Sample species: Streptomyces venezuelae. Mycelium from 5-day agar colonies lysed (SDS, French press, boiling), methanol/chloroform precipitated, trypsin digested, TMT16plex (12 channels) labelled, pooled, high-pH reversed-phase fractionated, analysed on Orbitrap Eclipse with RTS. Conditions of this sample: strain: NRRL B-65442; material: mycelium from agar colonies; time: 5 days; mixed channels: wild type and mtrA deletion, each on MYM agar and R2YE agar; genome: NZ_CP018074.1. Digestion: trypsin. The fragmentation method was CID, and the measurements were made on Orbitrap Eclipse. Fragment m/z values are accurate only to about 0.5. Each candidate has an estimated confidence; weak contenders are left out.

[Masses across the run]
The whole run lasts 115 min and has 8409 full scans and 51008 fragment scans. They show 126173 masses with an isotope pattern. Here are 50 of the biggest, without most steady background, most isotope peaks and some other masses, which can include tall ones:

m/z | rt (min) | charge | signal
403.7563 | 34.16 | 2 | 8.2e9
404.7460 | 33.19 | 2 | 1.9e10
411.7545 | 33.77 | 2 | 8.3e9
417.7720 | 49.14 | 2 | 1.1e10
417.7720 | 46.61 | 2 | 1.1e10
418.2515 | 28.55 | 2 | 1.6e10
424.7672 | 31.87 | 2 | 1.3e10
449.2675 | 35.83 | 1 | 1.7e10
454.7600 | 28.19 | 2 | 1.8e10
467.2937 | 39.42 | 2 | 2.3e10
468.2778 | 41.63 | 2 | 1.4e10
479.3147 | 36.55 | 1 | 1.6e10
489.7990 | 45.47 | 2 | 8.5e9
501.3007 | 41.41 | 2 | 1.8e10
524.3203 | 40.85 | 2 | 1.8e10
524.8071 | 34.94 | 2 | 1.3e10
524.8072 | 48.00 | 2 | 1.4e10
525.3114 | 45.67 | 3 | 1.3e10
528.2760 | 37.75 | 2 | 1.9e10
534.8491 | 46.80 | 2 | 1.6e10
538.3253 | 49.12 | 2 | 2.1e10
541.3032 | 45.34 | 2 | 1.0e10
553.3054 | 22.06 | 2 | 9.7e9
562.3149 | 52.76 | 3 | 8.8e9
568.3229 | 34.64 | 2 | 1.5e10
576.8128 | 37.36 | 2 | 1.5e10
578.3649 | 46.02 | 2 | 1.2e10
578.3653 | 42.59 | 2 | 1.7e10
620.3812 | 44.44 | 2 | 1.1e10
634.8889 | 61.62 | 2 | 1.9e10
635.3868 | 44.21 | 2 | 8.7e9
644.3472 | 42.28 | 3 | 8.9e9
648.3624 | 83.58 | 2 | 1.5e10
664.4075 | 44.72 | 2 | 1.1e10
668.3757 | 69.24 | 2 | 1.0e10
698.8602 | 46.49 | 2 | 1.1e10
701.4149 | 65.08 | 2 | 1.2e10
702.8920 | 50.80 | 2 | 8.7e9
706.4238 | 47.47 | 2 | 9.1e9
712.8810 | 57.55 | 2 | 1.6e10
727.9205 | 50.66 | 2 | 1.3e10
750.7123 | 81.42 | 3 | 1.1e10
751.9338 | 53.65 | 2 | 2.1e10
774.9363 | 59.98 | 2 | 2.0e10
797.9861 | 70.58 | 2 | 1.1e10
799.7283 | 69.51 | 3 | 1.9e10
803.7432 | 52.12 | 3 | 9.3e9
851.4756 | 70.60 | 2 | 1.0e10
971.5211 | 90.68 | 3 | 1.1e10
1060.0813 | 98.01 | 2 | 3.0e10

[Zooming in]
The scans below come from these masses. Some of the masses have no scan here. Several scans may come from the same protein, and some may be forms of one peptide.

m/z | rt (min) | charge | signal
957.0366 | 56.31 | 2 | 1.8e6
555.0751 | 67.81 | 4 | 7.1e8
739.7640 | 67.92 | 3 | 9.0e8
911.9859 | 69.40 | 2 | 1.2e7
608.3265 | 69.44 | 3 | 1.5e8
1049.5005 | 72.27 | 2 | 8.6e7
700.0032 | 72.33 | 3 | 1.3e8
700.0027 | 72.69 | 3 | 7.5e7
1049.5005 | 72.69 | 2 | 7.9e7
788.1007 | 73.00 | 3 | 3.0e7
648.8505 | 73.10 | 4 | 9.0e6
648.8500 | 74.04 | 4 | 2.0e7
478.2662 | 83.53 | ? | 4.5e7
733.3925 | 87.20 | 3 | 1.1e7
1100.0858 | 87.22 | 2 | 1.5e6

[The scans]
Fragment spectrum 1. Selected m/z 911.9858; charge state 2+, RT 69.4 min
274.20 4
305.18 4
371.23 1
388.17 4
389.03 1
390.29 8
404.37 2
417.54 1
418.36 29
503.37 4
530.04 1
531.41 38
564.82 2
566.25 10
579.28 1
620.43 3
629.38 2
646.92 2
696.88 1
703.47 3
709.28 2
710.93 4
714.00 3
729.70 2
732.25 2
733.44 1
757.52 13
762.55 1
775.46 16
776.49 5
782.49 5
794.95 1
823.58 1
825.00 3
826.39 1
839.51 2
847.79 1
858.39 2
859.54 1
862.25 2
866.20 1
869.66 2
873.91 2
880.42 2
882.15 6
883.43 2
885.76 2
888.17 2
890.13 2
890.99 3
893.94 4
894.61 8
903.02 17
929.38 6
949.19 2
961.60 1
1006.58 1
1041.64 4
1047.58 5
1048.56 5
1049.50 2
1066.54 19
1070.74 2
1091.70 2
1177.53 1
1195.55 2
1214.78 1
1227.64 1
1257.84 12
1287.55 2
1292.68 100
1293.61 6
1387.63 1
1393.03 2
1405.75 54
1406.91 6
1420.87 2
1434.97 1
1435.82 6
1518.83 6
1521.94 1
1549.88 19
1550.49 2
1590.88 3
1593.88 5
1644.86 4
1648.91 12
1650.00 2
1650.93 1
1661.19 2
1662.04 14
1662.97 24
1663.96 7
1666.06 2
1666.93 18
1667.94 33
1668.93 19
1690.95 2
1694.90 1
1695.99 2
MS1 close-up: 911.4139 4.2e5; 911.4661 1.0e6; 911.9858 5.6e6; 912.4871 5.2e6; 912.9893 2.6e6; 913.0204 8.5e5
Leading candidate: [TMTpro]-LLPEHFSEYEVR
Posterior probability: 0.99
Matched peaks: 274.20 = y2 +VR; 566.25 = y4 +YE; 782.49 = y6 +SE; 929.38 = y7 +F; 1066.54 = y8 +H; 1195.55 = y9 +E; 1292.68 = y10 +P; 1405.75 = y11 +L; 703.47 = y11^2; 418.36 = b1 +[TMTpro]-L; 531.41 = b2 +L; 757.52 = b4 +PE; 894.61 = b5 +H; 1041.64 = b6 +F; 1257.84 = b8 +SE; 629.38 = b8^2; 1420.87 = b9 +Y; 710.93 = b9^2; 1549.88 = b10 +E; 775.46 = b10^2; 1648.91 = b11 +V; 825.00 = b11^2; 1048.56 = y8-H2O; 390.29 = a1; 503.37 = a2; 903.02 = precursor-H2O^2; 1293.61 = y10 13C; 1406.91 = y11 13C; 1650.00 = b11 13C

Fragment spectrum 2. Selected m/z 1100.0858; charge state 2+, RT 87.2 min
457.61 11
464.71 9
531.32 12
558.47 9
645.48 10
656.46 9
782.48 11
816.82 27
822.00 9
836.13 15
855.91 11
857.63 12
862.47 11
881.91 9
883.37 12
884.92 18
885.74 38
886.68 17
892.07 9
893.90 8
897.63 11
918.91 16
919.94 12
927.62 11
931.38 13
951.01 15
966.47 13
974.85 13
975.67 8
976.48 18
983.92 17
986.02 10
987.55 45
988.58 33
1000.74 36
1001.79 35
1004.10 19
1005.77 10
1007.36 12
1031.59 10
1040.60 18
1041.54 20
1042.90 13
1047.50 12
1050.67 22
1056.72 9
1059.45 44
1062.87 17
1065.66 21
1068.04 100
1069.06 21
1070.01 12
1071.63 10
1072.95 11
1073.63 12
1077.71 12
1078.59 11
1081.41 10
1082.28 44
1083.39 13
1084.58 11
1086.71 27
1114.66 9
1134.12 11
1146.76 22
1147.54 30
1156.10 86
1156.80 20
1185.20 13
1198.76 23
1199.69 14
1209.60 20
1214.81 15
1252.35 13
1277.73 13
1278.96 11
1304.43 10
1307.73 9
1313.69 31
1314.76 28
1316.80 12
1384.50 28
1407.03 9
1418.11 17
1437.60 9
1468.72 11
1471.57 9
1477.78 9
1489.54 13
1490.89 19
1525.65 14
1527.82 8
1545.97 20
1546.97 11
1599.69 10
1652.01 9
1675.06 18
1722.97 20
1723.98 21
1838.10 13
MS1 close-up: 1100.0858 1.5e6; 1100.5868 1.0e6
Leading candidate: [TMTpro]-GYEQTTVDDIVTLAGVGR via the M+1 peak
Posterior probability: 0.85
Matched peaks: 885.74 = y9; 1000.74 = y10 +D; 558.47 = y11^2 +D; 1214.81 = y12 +V; 782.48 = b4; 1198.76 = b8; 1313.69 = b9 +D; 656.46 = y7-NH3; 1065.66 = b7-H2O; 1722.97 = b13-NH3; 886.68 = y9 13C; 1199.69 = b8 13C; 1314.76 = b9 13C; 1723.98 = b13-NH3 13C

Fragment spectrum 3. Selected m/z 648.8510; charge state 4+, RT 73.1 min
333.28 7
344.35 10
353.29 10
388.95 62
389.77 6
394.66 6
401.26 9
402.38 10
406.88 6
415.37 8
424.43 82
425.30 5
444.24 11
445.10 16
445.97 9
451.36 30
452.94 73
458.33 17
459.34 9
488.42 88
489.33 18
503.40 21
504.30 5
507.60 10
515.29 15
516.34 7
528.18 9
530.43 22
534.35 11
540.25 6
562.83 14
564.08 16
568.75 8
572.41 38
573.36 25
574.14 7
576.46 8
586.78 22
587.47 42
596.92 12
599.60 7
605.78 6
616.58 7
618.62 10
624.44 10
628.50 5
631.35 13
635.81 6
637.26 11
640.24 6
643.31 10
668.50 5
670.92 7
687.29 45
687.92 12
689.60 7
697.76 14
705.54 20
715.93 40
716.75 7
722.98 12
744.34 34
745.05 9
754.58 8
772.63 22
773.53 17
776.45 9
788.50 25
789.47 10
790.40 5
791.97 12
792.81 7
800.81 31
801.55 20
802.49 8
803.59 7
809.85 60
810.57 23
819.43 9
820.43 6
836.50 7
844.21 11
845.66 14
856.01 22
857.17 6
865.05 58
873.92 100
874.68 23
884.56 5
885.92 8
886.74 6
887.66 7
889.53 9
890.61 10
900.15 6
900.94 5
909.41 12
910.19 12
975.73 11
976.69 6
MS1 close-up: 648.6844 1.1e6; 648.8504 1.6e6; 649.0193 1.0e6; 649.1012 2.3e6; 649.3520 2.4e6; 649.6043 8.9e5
Leading candidate: [TMTpro]-ALSEAAGAPVSVSGTTTDGLGLTGR
Posterior probability: 0.99
Matched peaks: 333.28 = y3 +TGR; 503.40 = y5 +GL; 616.58 = y6 +L; 788.50 = y8 +DG; 889.53 = y9 +T; 618.62 = y13^2; 809.85 = y17^2; 873.92 = y19^2 +GA; 576.46 = b3 +[TMTpro]-ALS; 705.54 = b4 +E; 776.45 = b5 +A; 975.73 = b8 +AGA; 722.98 = b13^2; 504.30 = y5 13C; 789.47 = y8 13C; 976.69 = b8 13C

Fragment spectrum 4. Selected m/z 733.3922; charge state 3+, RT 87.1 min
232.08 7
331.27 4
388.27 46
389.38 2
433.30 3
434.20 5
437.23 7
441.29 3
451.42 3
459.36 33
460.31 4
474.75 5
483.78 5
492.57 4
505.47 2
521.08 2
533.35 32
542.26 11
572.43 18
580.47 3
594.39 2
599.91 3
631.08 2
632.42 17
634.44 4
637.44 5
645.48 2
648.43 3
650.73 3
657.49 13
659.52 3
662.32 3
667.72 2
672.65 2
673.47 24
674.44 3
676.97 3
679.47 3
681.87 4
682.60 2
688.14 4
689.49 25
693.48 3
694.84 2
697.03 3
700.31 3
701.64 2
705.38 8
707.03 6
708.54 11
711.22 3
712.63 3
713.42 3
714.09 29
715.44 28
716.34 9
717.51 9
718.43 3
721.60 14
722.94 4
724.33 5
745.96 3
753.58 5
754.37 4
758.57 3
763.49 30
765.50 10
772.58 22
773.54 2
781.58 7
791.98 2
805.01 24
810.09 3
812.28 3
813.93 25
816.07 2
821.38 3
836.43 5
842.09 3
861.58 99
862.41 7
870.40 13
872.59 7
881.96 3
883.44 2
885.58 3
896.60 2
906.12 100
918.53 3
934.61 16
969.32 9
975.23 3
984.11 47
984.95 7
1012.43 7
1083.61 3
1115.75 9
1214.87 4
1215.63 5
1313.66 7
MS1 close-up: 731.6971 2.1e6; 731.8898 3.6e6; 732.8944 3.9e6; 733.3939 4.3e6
Leading candidate: [TMTpro]-GYEQTTVDDIVTLAGVGR
Posterior probability: 0.99
Matched peaks: 331.27 = y3 +VGR; 388.27 = y4 +G; 459.36 = y5 +A; 572.43 = y6 +L; 673.47 = y7 +T; 772.58 = y8 +V; 885.58 = y9 +I; 1115.75 = y11 +DD; 883.44 = b5; 1083.61 = b7 +TV; 1313.66 = b9 +DD; 657.49 = b9^2; 714.09 = b10^2 +I; 763.49 = b11^2 +V; 813.93 = b12^2 +T; 870.40 = b13^2 +L; 906.12 = b14^2 +A; 934.61 = b15^2 +G; 984.11 = b16^2 +V; 441.29 = y5-H2O; 765.50 = b4-NH3; 805.01 = b12-H2O^2; 861.58 = b13-H2O^2; 389.38 = y4 13C; 460.31 = y5 13C; 674.44 = y7 13C; 773.54 = y8 13C

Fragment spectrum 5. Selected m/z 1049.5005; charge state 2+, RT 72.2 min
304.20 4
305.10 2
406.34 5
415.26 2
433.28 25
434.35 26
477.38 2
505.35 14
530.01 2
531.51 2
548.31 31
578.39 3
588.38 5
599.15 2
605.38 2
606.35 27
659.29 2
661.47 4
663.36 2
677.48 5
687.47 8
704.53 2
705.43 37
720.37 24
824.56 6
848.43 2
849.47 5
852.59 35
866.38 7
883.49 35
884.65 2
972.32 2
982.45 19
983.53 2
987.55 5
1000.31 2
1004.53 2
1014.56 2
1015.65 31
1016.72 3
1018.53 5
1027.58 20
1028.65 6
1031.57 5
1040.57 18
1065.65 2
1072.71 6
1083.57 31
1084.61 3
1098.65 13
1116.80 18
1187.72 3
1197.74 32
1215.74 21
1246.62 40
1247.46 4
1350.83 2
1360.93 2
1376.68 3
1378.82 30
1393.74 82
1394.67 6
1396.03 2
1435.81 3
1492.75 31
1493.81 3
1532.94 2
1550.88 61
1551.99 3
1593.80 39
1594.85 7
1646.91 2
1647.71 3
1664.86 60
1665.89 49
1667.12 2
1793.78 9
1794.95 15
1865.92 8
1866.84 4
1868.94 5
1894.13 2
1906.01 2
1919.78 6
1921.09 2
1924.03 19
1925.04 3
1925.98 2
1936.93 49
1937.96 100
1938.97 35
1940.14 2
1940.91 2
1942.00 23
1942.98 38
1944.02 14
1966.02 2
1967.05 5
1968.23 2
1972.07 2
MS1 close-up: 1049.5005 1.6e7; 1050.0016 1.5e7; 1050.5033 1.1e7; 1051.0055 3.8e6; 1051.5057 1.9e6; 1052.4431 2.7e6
Leading candidate: [TMTpro]-EATVFYTVYGDDEER
Posterior probability: 0.99
Matched peaks: 304.20 = y2 +ER; 433.28 = y3 +E; 548.31 = y4 +D; 663.36 = y5 +D; 720.37 = y6 +G; 883.49 = y7 +Y; 982.45 = y8 +V; 1083.57 = y9 +T; 1246.62 = y10 +Y; 1393.74 = y11 +F; 1492.75 = y12 +V; 1593.80 = y13 +T; 1664.86 = y14 +A; 434.35 = b1 +[TMTpro]-E; 505.35 = b2 +A; 606.35 = b3 +T; 705.43 = b4 +V; 852.59 = b5 +F; 1015.65 = b6 +Y; 1116.80 = b7 +T; 1215.74 = b8 +V; 1378.82 = b9 +Y; 1435.81 = b10 +G; 1550.88 = b11 +D; 1794.95 = b13 +DE; 1924.03 = b14 +E; 415.26 = y3-H2O; 866.38 = y7-NH3; 1376.68 = y11-NH3; 1646.91 = y14-H2O; 588.38 = b3-H2O; 687.47 = b4-H2O; 1098.65 = b7-H2O; 1197.74 = b8-H2O; 1532.94 = b11-H2O; 1906.01 = b14-H2O; 406.34 = a1; 477.38 = a2; 578.39 = a3; 677.48 = a4; 824.56 = a5; 987.55 = a6; 1187.72 = a8; 1040.57 = precursor-H2O^2; 884.65 = y7 13C; 983.53 = y8 13C; 1016.72 = b6 13C; 1084.61 = y9 13C; 1247.46 = y10 13C; 1394.67 = y11 13C; 1493.81 = y12 13C; 1551.99 = b11 13C; 1594.85 = y13 13C; 1925.04 = b14 13C

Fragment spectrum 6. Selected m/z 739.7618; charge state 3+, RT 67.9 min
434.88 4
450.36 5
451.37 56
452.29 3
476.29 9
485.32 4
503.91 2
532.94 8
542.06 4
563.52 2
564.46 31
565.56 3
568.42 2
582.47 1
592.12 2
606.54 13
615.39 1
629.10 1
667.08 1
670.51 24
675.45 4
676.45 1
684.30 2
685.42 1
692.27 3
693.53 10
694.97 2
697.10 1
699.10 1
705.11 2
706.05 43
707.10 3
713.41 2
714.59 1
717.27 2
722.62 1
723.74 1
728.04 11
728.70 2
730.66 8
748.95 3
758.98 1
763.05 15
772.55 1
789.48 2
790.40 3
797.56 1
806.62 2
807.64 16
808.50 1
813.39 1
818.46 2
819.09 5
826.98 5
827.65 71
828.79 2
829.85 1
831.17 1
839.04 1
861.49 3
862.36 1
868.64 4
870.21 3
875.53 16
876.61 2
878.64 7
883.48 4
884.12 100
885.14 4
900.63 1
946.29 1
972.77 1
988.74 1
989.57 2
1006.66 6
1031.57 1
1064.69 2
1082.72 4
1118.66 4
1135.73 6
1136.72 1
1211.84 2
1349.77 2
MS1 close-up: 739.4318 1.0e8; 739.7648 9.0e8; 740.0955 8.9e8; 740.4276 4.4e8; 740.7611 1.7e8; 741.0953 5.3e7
Leading candidate: [TMTpro]-IHEIATIEQANEIK[TMTpro]
Posterior probability: 0.99
Matched peaks: 451.37 = y1 +K[TMTpro]; 564.46 = y2 +I; 693.53 = y3 +E; 807.64 = y4 +N; 878.64 = y5 +A; 1006.66 = y6 +Q; 503.91 = y6^2; 1135.73 = y7 +E; 868.64 = b5; 434.88 = b5^2; 485.32 = b6^2 +T; 1082.72 = b7 +I; 542.06 = b7^2; 1211.84 = b8 +E; 606.54 = b8^2; 670.51 = b9^2 +Q; 706.05 = b10^2 +A; 763.05 = b11^2 +N; 827.65 = b12^2 +E; 884.12 = b13^2 +I; 789.48 = y4-H2O; 1118.66 = y7-NH3; 476.29 = b6-H2O^2; 1064.69 = b7-H2O; 532.94 = b7-H2O^2; 452.29 = y1 13C; 565.56 = y2 13C; 808.50 = y4 13C; 1136.72 = y7 13C

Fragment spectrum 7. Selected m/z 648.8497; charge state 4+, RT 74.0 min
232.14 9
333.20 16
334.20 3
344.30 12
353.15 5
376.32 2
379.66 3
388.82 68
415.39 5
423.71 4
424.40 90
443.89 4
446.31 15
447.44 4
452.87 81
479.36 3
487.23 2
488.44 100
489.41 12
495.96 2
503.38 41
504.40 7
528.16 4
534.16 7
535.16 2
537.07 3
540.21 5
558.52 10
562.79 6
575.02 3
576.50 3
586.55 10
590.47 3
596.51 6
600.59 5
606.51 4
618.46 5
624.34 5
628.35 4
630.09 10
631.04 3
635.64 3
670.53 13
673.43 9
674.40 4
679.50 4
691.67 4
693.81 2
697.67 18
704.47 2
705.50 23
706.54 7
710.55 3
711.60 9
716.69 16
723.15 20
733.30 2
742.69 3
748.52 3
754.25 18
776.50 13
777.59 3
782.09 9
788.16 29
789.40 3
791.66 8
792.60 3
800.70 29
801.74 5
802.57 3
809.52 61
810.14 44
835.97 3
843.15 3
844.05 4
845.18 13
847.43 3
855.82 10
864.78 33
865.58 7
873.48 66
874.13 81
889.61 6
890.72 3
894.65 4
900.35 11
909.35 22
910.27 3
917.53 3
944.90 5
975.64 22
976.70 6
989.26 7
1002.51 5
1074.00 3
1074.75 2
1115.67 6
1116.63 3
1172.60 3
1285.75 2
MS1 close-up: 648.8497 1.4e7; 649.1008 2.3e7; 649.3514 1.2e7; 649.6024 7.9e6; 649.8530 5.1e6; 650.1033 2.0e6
Same precursor as scan 3. Shared peaks include that scan's b8, b13^2, y3, y5, y9, y13^2, y17^2 and y19^2.
Leading candidate: [TMTpro]-ALSEAAGAPVSVSGTTTDGLGLTGR
Posterior probability: 0.99
Matched peaks: 232.14 = y2 +GR; 333.20 = y3 +T; 446.31 = y4 +L; 503.38 = y5 +G; 673.43 = y7 +GL; 889.61 = y9 +TD; 575.02 = y12^2 +GTT; 618.46 = y13^2 +S; 711.60 = y15^2 +SV; 809.52 = y17^2 +PV; 845.18 = y18^2 +A; 873.48 = y19^2 +G; 909.35 = y20^2 +A; 376.32 = b1 +[TMTpro]-A; 576.50 = b3 +LS; 705.50 = b4 +E; 776.50 = b5 +A; 388.82 = b5^2; 424.40 = b6^2 +A; 452.87 = b7^2 +G; 975.64 = b8 +A; 488.44 = b8^2; 586.55 = b10^2 +PV; 630.09 = b11^2 +S; 723.15 = b13^2 +VS; 800.70 = y17-H2O^2; 670.53 = b12-H2O^2; 447.44 = y4 13C; 504.40 = y5 13C; 674.40 = y7 13C; 706.54 = b4 13C; 777.59 = b5 13C; 890.72 = y9 13C; 976.70 = b8 13C

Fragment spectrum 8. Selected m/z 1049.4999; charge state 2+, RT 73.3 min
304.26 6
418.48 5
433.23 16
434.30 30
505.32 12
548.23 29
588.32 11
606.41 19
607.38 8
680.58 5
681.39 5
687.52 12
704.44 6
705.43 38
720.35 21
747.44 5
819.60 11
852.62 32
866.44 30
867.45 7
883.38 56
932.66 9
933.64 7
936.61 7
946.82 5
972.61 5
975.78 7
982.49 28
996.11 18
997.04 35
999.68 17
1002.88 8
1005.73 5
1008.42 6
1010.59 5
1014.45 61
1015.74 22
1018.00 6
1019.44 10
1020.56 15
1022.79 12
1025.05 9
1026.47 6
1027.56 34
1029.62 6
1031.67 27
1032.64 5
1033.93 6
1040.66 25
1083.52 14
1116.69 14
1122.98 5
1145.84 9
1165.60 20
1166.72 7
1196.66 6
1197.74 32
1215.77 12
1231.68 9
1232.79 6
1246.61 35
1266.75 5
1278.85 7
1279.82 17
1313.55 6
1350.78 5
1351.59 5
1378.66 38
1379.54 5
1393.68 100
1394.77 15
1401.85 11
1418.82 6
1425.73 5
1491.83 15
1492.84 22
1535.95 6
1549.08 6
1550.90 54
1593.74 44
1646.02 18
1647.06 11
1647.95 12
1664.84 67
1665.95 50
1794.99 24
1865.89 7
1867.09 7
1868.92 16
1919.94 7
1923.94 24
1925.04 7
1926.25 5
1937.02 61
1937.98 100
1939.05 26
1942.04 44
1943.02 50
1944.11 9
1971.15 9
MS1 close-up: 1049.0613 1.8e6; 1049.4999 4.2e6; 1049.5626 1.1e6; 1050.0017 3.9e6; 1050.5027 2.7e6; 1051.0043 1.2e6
Same precursor as scan 5. Shared peaks include that scan's y7, y8, y9, y10, y11, y12, y13 and y14.
Leading candidate: [TMTpro]-EATVFYTVYGDDEER
Posterior probability: 0.99
Matched peaks: 304.26 = y2 +ER; 433.23 = y3 +E; 548.23 = y4 +D; 720.35 = y6 +GD; 883.38 = y7 +Y; 982.49 = y8 +V; 1083.52 = y9 +T; 1246.61 = y10 +Y; 1393.68 = y11 +F; 1492.84 = y12 +V; 1593.74 = y13 +T; 1664.84 = y14 +A; 434.30 = b1 +[TMTpro]-E; 505.32 = b2 +A; 606.41 = b3 +T; 705.43 = b4 +V; 852.62 = b5 +F; 1015.74 = b6 +Y; 1116.69 = b7 +T; 1215.77 = b8 +V; 1378.66 = b9 +Y; 1550.90 = b11 +GD; 1794.99 = b13 +DE; 1923.94 = b14 +E; 866.44 = y7-NH3; 588.32 = b3-H2O; 687.52 = b4-H2O; 1197.74 = b8-H2O; 1418.82 = b10-NH3; 1350.78 = a9; 1040.66 = precursor-H2O^2; 607.38 = b3 13C; 867.45 = y7-NH3 13C; 1379.54 = b9 13C; 1394.77 = y11 13C; 1925.04 = b14 13C

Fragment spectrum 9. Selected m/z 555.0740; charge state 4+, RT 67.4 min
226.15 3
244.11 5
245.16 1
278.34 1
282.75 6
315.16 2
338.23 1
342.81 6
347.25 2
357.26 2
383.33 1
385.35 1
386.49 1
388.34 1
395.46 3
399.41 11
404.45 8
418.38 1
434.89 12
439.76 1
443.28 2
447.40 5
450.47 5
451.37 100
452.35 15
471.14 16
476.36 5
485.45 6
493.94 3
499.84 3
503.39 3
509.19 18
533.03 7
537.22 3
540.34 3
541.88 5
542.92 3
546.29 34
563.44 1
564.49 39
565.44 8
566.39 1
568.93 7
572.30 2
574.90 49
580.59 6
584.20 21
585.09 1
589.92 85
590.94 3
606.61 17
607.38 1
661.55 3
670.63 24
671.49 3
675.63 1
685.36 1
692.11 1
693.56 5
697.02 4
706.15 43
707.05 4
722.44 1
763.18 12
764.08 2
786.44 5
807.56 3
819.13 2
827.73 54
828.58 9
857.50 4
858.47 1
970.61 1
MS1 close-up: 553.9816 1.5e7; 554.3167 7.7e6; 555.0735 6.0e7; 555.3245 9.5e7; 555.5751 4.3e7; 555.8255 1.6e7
Same neutral mass as scan 6, at another charge. The peaks in common include that scan's b9^2, b10^2, b11^2, b12^2, y1, y2, y3 and y4.
Leading candidate: [TMTpro]-IHEIATIEQANEIK[TMTpro]
Posterior probability: 0.99
Matched peaks: 451.37 = y1 +K[TMTpro]; 564.49 = y2 +I; 282.75 = y2^2; 693.56 = y3 +E; 807.56 = y4 +N; 404.45 = y4^2; 342.81 = b3^2 +[TMTpro]-IHE; 399.41 = b4^2 +I; 434.89 = b5^2 +A; 485.45 = b6^2 +T; 541.88 = b7^2 +I; 606.61 = b8^2 +E; 670.63 = b9^2 +Q; 706.15 = b10^2 +A; 763.18 = b11^2 +N; 827.73 = b12^2 +E; 546.29 = y2-H2O; 452.35 = y1 13C; 565.44 = y2 13C

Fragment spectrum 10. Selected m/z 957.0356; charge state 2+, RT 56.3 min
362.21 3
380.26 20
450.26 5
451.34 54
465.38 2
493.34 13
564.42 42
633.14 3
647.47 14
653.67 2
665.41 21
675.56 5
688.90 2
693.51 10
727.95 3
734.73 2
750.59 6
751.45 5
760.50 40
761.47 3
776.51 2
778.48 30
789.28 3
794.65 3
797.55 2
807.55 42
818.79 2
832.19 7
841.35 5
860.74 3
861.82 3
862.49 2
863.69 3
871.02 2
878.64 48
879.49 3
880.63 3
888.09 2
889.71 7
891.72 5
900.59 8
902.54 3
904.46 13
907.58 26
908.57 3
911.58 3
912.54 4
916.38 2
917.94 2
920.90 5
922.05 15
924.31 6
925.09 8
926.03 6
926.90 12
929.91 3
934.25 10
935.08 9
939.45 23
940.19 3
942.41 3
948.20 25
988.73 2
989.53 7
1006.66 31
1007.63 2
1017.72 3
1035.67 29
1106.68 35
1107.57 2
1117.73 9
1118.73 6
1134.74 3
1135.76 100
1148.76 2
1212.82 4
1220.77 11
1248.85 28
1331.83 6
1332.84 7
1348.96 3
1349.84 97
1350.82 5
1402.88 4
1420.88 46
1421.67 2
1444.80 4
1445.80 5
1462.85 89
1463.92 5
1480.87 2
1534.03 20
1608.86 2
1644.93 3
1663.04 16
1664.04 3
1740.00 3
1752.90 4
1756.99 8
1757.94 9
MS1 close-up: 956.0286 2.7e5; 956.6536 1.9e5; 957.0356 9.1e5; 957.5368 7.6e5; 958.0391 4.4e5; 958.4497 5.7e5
Relative to scan 6, this peptide measures about 304.21 Da lighter. Shared peaks include scan 6's y1, y3, y4, y5, y6 and y7. Shifted by that mass: scan 6's b7 to 778.48, b8 to 907.58.
Leading candidate: IHEIATIEQANEIK[TMTpro]
Posterior probability: 0.99
Matched peaks: 451.34 = y1 +K[TMTpro]; 693.51 = y3 +EI; 807.55 = y4 +N; 878.64 = y5 +A; 1006.66 = y6 +Q; 1135.76 = y7 +E; 1248.85 = y8 +I; 1349.84 = y9 +T; 1420.88 = y10 +A; 1534.03 = y11 +I; 1663.04 = y12 +E; 832.19 = y12^2; 900.59 = y13^2 +H; 380.26 = b3 +IHE; 493.34 = b4 +I; 665.41 = b6 +AT; 778.48 = b7 +I; 907.58 = b8 +E; 1035.67 = b9 +Q; 1106.68 = b10 +A; 1220.77 = b11 +N; 1462.85 = b13 +EI; 988.73 = y6-H2O; 1117.73 = y7-H2O; 1402.88 = y10-H2O; 1644.93 = y12-H2O; 362.21 = b3-H2O; 647.47 = b6-H2O; 760.50 = b7-H2O; 1017.72 = b9-H2O; 1444.80 = b13-H2O; 1445.80 = b13-NH3; 465.38 = a4; 750.59 = a7; 564.42 = b5 or y2; 948.20 = precursor-H2O^2; 761.47 = b7-H2O 13C; 879.49 = y5 13C; 908.57 = b8 13C; 1107.57 = b10 13C; 1350.82 = y9 13C; 1463.92 = b13 13C; 1664.04 = y12 13C

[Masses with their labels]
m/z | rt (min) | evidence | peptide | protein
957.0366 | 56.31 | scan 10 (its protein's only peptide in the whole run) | IHEIATIEQANEIK[TMTpro] | rplI (rests on one peptide)
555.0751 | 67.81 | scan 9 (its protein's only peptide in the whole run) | [TMTpro]-IHEIATIEQANEIK[TMTpro] | rplI (rests on one peptide)
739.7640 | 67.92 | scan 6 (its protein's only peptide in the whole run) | [TMTpro]-IHEIATIEQANEIK[TMTpro] | rplI (rests on one peptide)
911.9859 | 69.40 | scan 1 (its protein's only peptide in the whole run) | [TMTpro]-LLPEHFSEYEVR | SRPBCC family protein (A0A5P2DQL2) (rests on one peptide)
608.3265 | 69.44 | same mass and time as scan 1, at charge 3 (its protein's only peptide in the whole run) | [TMTpro]-LLPEHFSEYEVR | SRPBCC family protein (A0A5P2DQL2) (rests on one peptide)
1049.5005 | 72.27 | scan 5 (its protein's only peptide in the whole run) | [TMTpro]-EATVFYTVYGDDEER | rbfA (rests on one peptide)
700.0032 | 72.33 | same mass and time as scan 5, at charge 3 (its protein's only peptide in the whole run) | [TMTpro]-EATVFYTVYGDDEER | rbfA (rests on one peptide)
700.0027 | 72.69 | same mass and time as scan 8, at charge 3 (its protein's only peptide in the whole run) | [TMTpro]-EATVFYTVYGDDEER | rbfA (rests on one peptide)
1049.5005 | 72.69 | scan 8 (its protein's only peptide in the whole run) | [TMTpro]-EATVFYTVYGDDEER | rbfA (rests on one peptide)
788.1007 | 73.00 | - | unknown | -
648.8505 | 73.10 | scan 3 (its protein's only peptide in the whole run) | [TMTpro]-ALSEAAGAPVSVSGTTTDGLGLTGR | ispF (rests on one peptide)
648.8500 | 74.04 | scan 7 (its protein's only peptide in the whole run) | [TMTpro]-ALSEAAGAPVSVSGTTTDGLGLTGR | ispF (rests on one peptide)
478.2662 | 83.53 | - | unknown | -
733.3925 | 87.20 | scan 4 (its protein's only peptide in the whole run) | [TMTpro]-GYEQTTVDDIVTLAGVGR | TetR family transcriptional regulator (A0A5P2AM53) (rests on one peptide)
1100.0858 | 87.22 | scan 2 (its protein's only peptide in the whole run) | [TMTpro]-GYEQTTVDDIVTLAGVGR via the M+1 peak | TetR family transcriptional regulator (A0A5P2AM53) (rests on one peptide)